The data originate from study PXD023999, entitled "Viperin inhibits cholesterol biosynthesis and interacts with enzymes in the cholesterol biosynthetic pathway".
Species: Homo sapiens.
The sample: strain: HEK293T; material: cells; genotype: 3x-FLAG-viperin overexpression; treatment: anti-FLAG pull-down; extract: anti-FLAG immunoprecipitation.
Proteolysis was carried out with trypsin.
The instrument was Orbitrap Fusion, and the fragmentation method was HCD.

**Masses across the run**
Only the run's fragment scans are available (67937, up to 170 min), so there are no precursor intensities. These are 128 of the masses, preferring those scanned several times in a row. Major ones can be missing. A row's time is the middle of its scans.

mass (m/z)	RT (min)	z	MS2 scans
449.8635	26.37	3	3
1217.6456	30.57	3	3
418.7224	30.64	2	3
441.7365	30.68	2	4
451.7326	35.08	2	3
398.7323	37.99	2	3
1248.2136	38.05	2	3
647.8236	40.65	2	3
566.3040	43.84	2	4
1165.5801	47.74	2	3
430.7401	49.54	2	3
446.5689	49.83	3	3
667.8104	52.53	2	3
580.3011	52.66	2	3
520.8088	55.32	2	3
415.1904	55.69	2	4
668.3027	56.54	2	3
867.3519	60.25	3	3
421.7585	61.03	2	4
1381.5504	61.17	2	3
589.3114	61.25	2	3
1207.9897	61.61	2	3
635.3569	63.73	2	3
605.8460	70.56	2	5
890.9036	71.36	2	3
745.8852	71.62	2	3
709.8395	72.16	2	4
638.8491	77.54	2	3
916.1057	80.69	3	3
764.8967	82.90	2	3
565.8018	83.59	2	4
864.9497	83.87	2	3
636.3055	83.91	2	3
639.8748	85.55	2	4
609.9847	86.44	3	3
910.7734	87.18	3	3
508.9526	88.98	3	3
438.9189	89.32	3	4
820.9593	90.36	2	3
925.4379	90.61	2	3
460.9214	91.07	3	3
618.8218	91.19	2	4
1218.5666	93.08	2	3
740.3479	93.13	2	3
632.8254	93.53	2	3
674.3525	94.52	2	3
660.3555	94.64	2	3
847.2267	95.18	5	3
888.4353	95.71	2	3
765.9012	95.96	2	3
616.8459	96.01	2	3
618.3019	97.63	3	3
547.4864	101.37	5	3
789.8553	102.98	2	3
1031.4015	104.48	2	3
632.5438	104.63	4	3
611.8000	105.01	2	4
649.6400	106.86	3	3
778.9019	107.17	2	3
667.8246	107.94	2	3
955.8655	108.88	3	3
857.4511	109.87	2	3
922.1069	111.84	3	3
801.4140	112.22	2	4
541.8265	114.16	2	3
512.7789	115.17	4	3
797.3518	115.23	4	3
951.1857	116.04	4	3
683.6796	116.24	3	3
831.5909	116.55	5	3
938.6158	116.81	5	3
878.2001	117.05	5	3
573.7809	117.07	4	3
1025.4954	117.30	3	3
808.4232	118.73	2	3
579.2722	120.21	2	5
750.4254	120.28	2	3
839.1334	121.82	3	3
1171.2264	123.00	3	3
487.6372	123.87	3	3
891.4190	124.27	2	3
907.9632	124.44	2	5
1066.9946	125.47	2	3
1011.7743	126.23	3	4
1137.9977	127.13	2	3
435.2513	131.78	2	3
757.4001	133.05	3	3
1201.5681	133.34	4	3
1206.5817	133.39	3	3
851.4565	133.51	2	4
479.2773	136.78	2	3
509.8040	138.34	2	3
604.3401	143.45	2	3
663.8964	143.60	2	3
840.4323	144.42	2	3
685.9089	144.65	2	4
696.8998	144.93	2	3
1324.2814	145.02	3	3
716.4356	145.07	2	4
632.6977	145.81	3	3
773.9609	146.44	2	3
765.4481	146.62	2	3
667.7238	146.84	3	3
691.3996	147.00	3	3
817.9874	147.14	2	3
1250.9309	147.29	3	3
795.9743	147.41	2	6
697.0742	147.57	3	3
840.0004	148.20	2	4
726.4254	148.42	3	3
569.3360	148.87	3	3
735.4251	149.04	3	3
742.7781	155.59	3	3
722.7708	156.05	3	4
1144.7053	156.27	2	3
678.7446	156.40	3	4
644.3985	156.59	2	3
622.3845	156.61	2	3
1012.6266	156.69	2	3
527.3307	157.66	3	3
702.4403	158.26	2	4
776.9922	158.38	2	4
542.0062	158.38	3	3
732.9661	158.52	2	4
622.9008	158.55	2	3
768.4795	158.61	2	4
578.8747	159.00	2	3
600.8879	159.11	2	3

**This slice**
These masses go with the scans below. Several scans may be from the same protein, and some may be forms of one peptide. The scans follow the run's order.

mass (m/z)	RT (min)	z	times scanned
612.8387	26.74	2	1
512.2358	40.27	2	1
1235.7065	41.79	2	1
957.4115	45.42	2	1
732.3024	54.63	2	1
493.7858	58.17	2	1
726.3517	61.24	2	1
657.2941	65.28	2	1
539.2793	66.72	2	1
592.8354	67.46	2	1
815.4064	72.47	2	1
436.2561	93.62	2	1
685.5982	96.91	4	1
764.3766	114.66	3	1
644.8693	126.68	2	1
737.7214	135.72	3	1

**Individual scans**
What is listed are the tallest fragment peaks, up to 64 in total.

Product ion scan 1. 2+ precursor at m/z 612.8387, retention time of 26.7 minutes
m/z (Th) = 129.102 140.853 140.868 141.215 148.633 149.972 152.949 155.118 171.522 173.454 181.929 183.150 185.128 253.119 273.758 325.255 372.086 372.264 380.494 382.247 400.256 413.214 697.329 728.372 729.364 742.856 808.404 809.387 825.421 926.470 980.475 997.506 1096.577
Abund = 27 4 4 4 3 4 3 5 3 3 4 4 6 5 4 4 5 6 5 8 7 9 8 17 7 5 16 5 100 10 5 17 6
Candidate: KVATPPNQNQK
Conf.: 0.99
Protein: Transmembrane protein 214 (TMEM214, Q6NUQ4)
Ion assignments: y1-H2O+ 129.102; b4-H2O+ 382.247; b4+ 400.256; y7++ 413.214; y6+ 728.372; y7+ 825.421; y8+ 926.470; y9-NH3+ 980.475; y9+ 997.506; y10+ 1096.577

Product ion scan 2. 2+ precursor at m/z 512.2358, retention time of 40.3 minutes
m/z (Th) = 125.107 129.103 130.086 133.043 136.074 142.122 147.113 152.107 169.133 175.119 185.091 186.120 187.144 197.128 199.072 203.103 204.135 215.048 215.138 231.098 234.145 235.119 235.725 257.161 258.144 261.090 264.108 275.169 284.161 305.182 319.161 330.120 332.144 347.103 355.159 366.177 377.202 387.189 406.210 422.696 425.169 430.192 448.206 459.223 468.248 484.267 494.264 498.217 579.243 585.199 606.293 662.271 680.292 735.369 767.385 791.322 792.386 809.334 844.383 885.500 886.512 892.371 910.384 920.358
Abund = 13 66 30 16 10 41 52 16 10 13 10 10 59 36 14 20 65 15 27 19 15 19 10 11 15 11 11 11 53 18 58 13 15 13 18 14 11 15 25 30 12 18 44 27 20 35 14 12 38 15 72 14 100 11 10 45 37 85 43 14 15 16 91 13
Candidate: LTETMEDGK
Conf.: 0.99
Protein: DNA-directed RNA polymerase III subunit RPC3 (POLR3C, Q9BUI4)
Ion assignments: y1-H2O+ 129.103; y1-NH3+ 130.086; y1+ 147.113; a2+ 187.144; b2-H2O+ 197.128; int TE-CO 203.103; y2+ 204.135; b2+ 215.138; int TE 231.098; int ME 261.090; y3+ 319.161; int TET 332.144; y4-H2O+ 430.192; y4+ 448.206; y5+ 579.243; y6+ 680.292; y7-H2O+ 791.322; y7+ 809.334; y8-H2O+ 892.371; y8+ 910.384

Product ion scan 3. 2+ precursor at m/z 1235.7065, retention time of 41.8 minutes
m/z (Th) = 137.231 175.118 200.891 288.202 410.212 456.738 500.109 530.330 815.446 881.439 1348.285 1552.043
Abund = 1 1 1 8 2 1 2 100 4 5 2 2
Candidate: VQKSLQETIQSLKLTNQELLR selected as M+1
Conf.: 0.60
Not ruled out: another sequence or form (0.40)
Protein: Transmembrane protein 214 (TMEM214, Q6NUQ4), if the peptide is right
Ion assignments: y1+ 175.118; y2+ 288.202; y4+ 530.330

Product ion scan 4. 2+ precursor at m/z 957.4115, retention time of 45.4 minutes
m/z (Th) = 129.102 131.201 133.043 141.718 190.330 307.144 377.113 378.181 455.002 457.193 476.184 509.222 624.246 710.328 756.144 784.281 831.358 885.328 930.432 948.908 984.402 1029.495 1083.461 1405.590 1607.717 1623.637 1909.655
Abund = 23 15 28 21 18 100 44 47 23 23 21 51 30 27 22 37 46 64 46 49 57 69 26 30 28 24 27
Candidate: KGSSNNQDVVTC[Carbamidomethyl]DMAC[Carbamidomethyl]K
Conf.: 0.99
Protein: Transmembrane protein 214 (TMEM214, Q6NUQ4)
Ion assignments: y1-H2O+ 129.102; immonium C(cam) 133.043; y2+ 307.144; int TC[Carbamidomethyl]D 377.113; y3+ 378.181; int VTC[Carbamidomethyl]D 476.184; y4+ 509.222; y5+ 624.246; y6+ 784.281; b8+ 831.358; y7+ 885.328; b9+ 930.432; parent-NH3++ 948.908; y8+ 984.402; b10+ 1029.495; y9+ 1083.461; b13+ 1405.590; y14-H2O+ 1623.637

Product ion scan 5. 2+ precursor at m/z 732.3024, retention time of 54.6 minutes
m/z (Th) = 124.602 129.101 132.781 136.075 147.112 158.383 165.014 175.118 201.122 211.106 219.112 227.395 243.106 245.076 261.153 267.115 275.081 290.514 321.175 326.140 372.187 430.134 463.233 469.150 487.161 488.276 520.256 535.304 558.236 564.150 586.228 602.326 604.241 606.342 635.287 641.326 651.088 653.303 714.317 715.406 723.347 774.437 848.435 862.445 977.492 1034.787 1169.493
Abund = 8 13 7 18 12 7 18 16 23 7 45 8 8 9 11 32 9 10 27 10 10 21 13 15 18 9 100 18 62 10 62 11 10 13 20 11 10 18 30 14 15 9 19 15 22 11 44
Candidate: not identified

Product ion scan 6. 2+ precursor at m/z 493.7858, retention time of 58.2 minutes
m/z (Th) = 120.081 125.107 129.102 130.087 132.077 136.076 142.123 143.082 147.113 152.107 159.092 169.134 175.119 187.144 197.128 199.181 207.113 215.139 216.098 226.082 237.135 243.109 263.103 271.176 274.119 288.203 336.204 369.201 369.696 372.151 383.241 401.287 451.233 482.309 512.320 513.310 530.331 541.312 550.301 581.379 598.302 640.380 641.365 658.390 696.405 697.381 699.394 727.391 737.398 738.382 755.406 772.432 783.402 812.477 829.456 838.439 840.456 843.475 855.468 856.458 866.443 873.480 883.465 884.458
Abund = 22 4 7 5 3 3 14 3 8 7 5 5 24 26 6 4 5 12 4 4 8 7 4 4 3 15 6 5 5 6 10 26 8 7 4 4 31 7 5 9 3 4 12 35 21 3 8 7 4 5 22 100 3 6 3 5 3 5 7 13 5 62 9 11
Candidate: LTNQELLR
Conf.: 0.99
Protein: Transmembrane protein 214 (TMEM214, Q6NUQ4)
Ion assignments: y1+ 175.119; a2+ 187.144; b2-H2O+ 197.128; b2+ 215.139; int TN 216.098; int NQ 243.109; y2-NH3+ 271.176; y2+ 288.203; int NQE 372.151; y3+ 401.287; y4-H2O+ 512.320; y4+ 530.331; y5-H2O+ 640.380; y5-NH3+ 641.365; y5+ 658.390; y6-NH3+ 755.406; y6+ 772.432; y7-H2O+ 855.468; y7-NH3+ 856.458; y7+ 873.480

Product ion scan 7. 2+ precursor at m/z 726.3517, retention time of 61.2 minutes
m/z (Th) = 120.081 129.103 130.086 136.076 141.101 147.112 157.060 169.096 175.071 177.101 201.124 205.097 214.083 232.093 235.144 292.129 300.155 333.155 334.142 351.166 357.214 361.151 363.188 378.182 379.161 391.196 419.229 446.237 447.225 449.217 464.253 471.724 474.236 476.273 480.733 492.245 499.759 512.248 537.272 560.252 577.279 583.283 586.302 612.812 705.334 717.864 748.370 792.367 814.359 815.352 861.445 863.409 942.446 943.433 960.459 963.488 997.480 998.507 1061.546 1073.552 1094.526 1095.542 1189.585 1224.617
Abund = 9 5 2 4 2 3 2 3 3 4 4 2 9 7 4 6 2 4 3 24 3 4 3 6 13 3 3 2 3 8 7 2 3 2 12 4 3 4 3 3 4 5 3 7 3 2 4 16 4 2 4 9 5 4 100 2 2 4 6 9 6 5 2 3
Candidate: SSGFLPASQQAC[Carbamidomethyl]AK
Conf.: 0.99
Protein: Transmembrane protein 214 (TMEM214, Q6NUQ4)
Ion assignments: immonium F 120.081; y1-H2O+ 129.103; y1-NH3+ 130.086; int PA-CO 141.101; y1+ 147.112; b2-H2O+ 157.060; int PA 169.096; b2+ 175.071; int GF-CO 177.101; y2-NH3+ 201.124; int GF 205.097; b3-H2O+ 214.083; b3+ 232.093; int SGF 292.129; a4+ 351.166; b4-H2O+ 361.151; y3+ 378.182; b4+ 379.161; y4+ 449.217; a5+ 464.253; y9-H2O++ 471.724; b5-H2O+ 474.236; y9++ 480.733; b5+ 492.245; int PASQQ 512.248; y10++ 537.272; y5-NH3+ 560.252; y5+ 577.279; int PASQQA 583.283; y6+ 705.334; y7+ 792.367; y8+ 863.409; y9-H2O+ 942.446; y9-NH3+ 943.433; y9+ 960.459; y10+ 1073.552

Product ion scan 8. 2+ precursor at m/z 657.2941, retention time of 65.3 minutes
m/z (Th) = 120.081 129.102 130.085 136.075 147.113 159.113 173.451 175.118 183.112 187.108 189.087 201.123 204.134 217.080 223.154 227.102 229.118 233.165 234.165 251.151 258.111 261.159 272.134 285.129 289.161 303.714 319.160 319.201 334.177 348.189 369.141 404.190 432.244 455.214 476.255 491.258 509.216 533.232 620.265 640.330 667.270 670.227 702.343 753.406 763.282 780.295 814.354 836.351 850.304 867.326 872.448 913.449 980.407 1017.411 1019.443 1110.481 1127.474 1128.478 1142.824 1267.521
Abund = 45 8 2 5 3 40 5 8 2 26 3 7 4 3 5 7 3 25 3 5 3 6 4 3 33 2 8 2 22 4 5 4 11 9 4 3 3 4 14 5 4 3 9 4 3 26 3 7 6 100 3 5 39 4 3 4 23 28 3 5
Candidate: SVFLSC[Carbamidomethyl]SEDNR
Conf.: 0.99
Protein: Methylosome protein WDR77 (WDR77, Q9BQA1)
Ion assignments: immonium F 120.081; a2+ 159.113; y1+ 175.118; int LS-H2O 183.112; b2+ 187.108; int SE-CO 189.087; int LS 201.123; int SE 217.080; int FL-CO 233.165; int FL 261.159; y2-NH3+ 272.134; y2+ 289.161; b3+ 334.177; int FLS 348.189; y3+ 404.190; y4+ 533.232; y5+ 620.265; y6+ 780.295; y7-NH3+ 850.304; y7+ 867.326; y8+ 980.407; y9+ 1127.474; y9+ 13C 1128.478

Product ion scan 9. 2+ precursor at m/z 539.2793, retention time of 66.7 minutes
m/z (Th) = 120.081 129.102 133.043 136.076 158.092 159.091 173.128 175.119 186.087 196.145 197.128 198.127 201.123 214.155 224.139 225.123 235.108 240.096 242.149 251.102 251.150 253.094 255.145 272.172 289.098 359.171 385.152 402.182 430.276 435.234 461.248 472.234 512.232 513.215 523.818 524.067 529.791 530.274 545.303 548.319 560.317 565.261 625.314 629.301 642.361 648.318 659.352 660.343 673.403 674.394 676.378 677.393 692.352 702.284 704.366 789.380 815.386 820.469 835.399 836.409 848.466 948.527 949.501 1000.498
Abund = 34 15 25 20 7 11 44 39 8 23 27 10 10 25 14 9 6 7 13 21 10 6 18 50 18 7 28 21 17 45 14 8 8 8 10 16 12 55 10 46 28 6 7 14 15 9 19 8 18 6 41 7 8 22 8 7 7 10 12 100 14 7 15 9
Candidate: QLC[Carbamidomethyl]QLYPR
Conf.: 0.99
Protein: Transmembrane protein 214 (TMEM214, Q6NUQ4)
Ion assignments: immonium C(cam) 133.043; immonium Y 136.076; y1-NH3+ 158.092; y1+ 175.119; a2+ 214.155; b2-H2O+ 224.139; b2-NH3+ 225.123; b2+ 242.149; y2-NH3+ 255.145; y2+ 272.172; int C[Carbamidomethyl]Q 289.098; b3-NH3+ 385.152; b3+ 402.182; y3+ 435.234; b4-H2O+ 512.232; b4-NH3+ 513.215; parent-H2O++ 530.274; y4+ 548.319; b5-H2O+ 625.314; y5-NH3+ 659.352; y5+ 676.378; y6+ 836.409; y7+ 949.501

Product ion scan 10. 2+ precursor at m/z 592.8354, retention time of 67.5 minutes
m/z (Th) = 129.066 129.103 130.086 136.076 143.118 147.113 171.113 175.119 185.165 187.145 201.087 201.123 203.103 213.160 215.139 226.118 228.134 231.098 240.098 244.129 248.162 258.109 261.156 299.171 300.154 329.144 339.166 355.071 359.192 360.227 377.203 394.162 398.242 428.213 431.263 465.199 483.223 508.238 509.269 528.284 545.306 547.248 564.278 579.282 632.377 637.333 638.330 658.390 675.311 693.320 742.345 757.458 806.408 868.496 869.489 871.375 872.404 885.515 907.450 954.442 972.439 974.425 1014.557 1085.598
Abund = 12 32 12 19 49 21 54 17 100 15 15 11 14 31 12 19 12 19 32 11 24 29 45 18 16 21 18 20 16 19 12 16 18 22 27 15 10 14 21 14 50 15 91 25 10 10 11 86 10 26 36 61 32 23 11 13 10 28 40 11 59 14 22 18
Candidate: VAEQVLNAVNK
Conf.: 0.99
Protein: Retinoid-inducible serine carboxypeptidase (SCPEP1, Q9HB40)
Ion assignments: y1-H2O+ 129.103; y1-NH3+ 130.086; a2+ 143.118; y1+ 147.113; b2+ 171.113; y2-NH3+ 244.129; y2+ 261.156; int LNA 299.171; b3+ 300.154; int AEQ 329.144; y3+ 360.227; int VLNA 398.242; b4+ 428.213; y4+ 431.263; b5-H2O+ 509.269; y5-NH3+ 528.284; y5+ 545.306; y6+ 658.390; y7+ 757.458; y8-NH3+ 868.496; y8+ 885.515; y9+ 1014.557; y10+ 1085.598

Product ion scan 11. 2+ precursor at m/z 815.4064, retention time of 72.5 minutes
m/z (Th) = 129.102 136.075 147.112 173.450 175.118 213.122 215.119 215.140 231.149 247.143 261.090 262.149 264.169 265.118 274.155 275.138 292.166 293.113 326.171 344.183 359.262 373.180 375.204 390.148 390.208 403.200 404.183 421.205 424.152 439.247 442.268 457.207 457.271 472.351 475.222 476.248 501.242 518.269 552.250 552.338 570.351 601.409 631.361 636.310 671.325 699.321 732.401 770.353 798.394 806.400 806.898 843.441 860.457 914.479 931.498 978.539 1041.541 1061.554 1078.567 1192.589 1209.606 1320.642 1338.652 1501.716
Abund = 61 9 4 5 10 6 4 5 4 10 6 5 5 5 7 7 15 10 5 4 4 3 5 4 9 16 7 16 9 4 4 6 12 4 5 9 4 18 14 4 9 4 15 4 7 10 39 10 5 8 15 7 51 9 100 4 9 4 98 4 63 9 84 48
Candidate: KYEMFAQTLQQSR
Conf.: 0.99
Protein: Transitional endoplasmic reticulum ATPase (VCP, P55072)
Ion assignments: immonium Y 136.075; y1+ 175.118; int TL 215.140; int EM 261.090; y2+ 262.149; a2+ 264.169; int YE-CO 265.118; b2-H2O+ 274.155; b2-NH3+ 275.138; b2+ 292.166; int YE 293.113; y3-NH3+ 373.180; y3+ 390.208; b3-H2O+ 403.200; b3-NH3+ 404.183; b3+ 421.205; int YEM 424.152; y4-NH3+ 501.242; y4+ 518.269; b4+ 552.250; y5+ 631.361; a5+ 671.325; b5+ 699.321; y6+ 732.401; b6+ 770.353; parent-H2O++ 806.400; parent-NH3++ 806.898; y7-NH3+ 843.441; y7+ 860.457; y8-NH3+ 914.479; y8+ 931.498; y9-NH3+ 1061.554; y9+ 1078.567; y10-NH3+ 1192.589; y10+ 1209.606; y11-H2O+ 1320.642; y11+ 1338.652; y12+ 1501.716

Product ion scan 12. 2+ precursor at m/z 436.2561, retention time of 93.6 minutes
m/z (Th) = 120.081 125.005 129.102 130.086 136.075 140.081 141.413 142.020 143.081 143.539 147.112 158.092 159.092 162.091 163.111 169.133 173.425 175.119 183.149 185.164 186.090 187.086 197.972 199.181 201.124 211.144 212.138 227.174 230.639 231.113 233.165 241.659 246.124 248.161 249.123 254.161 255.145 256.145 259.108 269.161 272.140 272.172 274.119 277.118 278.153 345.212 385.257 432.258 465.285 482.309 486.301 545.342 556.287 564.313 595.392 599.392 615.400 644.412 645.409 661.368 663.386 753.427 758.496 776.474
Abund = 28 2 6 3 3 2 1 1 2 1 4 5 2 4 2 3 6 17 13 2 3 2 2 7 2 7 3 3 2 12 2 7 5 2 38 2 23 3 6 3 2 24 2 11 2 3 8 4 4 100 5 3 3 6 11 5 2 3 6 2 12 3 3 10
Candidate: EFIPLPR
Conf.: 0.99
Protein: Nucleolar pre-ribosomal-associated protein 1 (URB1, O60287)
Ion assignments: immonium F 120.081; y1-NH3+ 158.092; y1+ 175.119; int IP-CO 183.149; int IP 211.144; y4++ 241.659; a2+ 249.123; y2-H2O+ 254.161; y2-NH3+ 255.145; b2-H2O+ 259.108; y2+ 272.172; b2+ 277.118; y3+ 385.257; y4-NH3+ 465.285; y4+ 482.309; y5+ 595.392

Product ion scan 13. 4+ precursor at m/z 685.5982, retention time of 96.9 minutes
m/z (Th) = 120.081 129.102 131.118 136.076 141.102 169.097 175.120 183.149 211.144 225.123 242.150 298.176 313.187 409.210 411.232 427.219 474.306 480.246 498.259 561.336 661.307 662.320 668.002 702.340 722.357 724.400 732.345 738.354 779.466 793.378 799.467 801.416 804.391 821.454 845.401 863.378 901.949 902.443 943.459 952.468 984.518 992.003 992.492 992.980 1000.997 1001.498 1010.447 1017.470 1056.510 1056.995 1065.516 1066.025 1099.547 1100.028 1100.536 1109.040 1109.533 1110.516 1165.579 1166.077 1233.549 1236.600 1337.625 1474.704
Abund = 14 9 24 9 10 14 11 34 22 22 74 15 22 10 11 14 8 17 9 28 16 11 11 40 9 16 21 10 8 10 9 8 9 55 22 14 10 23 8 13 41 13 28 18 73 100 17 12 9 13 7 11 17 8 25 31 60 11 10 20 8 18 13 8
Candidate: LQAPLSEPTLSQHTHDYPYSLVSR
Conf.: 0.99
Protein: Transmembrane protein 214 (TMEM214, Q6NUQ4)
Ion assignments: immonium Y 136.076; int AP-CO 141.102; int AP 169.097; y1+ 175.120; int PL-CO 183.149; int PL 211.144; b2-NH3+ 225.123; b2+ 242.150; int PLS 298.176; b3+ 313.187; y7++ 411.232; int PLSE 427.219; y4+ 474.306; y5+ 561.336; y6+ 724.400; y13-NH3++ 793.378; y7+ 821.454; y14++ 845.401; y15++ 901.949; y16-H2O++ 943.459; y16++ 952.468; y8+ 984.518; y17-H2O++ 992.003; y17-NH3++ 992.492; y17++ 1000.997; y17++ 13C 1001.498; y18-H2O++ 1056.510; y18-NH3++ 1056.995; y18++ 1065.516; y18++ 13C 1066.025; y9+ 1099.547; y19-H2O++ 1100.028; y19-NH3++ 1100.536; y19++ 1109.040; y19++ 13C 1109.533; y20++ 1165.579; y20++ 13C 1166.077; y10+ 1236.600; y12+ 1474.704

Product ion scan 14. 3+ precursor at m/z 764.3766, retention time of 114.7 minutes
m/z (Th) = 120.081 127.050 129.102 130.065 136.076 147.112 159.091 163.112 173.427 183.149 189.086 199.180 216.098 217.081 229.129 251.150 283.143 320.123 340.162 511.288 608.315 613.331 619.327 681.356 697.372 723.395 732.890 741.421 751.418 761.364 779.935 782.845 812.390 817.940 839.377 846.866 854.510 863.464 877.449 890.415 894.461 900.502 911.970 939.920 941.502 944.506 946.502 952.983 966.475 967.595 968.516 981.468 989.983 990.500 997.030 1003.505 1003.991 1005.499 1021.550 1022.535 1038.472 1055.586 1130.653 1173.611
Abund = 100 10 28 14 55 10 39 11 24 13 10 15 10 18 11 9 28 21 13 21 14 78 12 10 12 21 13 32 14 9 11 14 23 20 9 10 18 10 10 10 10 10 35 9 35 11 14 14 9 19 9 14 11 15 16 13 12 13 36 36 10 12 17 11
Candidate: no confident match

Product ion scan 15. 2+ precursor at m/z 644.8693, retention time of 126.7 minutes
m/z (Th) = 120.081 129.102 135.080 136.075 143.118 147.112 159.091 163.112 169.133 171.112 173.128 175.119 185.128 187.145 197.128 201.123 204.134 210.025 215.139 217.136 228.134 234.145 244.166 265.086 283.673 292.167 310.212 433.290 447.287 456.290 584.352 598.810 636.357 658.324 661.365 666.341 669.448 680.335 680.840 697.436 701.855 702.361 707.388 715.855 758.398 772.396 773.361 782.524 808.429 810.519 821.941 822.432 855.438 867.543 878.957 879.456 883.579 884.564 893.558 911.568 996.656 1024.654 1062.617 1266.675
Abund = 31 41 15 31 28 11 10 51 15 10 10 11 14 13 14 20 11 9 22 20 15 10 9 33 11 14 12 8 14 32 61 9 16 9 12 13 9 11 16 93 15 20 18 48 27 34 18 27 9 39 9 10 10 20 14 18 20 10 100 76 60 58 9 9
Candidate: RIVSQLLTLMD
Conf.: 0.99
Protein: Transitional endoplasmic reticulum ATPase (VCP, P55072)
Ion assignments: y2+ 265.086; b5-H2O++ 283.673; b8-H2O++ 447.287; b4+ 456.290; b5+ 584.352; parent-NH3++ 636.357; b6+ 697.436; a7+ 782.524; b7+ 810.519; a8+ 883.579; b8-H2O+ 893.558; b8+ 911.568; a9+ 996.656; b9+ 1024.654

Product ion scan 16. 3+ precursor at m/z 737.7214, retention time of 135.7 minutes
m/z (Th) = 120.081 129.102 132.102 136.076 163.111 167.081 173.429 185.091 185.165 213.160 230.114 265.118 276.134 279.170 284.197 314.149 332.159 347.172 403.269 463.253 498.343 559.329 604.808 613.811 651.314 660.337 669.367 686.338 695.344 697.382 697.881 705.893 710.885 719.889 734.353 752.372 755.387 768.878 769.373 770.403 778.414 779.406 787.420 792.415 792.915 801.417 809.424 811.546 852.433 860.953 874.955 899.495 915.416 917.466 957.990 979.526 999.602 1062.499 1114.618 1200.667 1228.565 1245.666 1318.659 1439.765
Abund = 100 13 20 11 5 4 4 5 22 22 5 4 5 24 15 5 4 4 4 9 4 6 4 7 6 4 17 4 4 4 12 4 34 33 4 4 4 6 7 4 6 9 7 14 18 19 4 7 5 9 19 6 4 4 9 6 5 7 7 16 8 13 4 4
Candidate: VLAFGAKPDSTLHTYFPSFL
Conf.: 0.99
Protein: Transmembrane protein 214 (TMEM214, Q6NUQ4)
Ion assignments: immonium F 120.081; y1+ 132.102; immonium Y 136.076; int PS-H2O 167.081; int PS 185.091; a2+ 185.165; b2+ 213.160; int TY 265.118; int AFG 276.134; y2+ 279.170; b3+ 284.197; int FPS-H2O 314.149; int FPS 332.159; int AFGA 347.172; y4+ 463.253; b6+ 559.329; int PDSTLH 651.314; b13++ 669.367; b14-H2O++ 710.885; b14++ 719.889; y6-H2O+ 755.387; b15-H2O++ 792.415; b15-NH3++ 792.915; b15++ 801.417; b16++ 874.955; b9+ 899.495; b18-H2O++ 957.990; b12+ 1200.667

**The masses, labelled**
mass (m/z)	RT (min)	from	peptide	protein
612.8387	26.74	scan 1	KVATPPNQNQK	TMEM214
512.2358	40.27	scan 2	LTETMEDGK	POLR3C
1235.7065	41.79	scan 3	VQKSLQETIQSLKLTNQELLR selected as M+1 (uncertain)	TMEM214, if the peptide is right
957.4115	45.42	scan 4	KGSSNNQDVVTC[Carbamidomethyl]DMAC[Carbamidomethyl]K	TMEM214
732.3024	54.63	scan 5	not assigned	-
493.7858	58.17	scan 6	LTNQELLR	TMEM214
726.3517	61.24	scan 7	SSGFLPASQQAC[Carbamidomethyl]AK	TMEM214
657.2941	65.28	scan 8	SVFLSC[Carbamidomethyl]SEDNR	WDR77
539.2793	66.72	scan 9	QLC[Carbamidomethyl]QLYPR	TMEM214
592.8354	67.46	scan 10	VAEQVLNAVNK	SCPEP1
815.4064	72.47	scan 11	KYEMFAQTLQQSR	VCP
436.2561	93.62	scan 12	EFIPLPR	URB1
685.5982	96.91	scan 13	LQAPLSEPTLSQHTHDYPYSLVSR	TMEM214
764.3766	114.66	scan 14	not assigned	-
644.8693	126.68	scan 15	RIVSQLLTLMD	VCP
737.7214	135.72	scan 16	VLAFGAKPDSTLHTYFPSFL	TMEM214

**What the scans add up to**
- Scans 1, 4, 6, 7, 9, 13 and 16: 7 peptides of Transmembrane protein 214 (TMEM214, Q6NUQ4). These scans cover residues 94-104, 153-176, 341-348, 351-370, 445-469 and 518-531 of its 689 residues. Scan 3 may belong here too.
- Scans 11 and 15: 2 peptides of Transitional endoplasmic reticulum ATPase (VCP, P55072). These scans cover residues 323-333 and 754-766 of its 806 residues.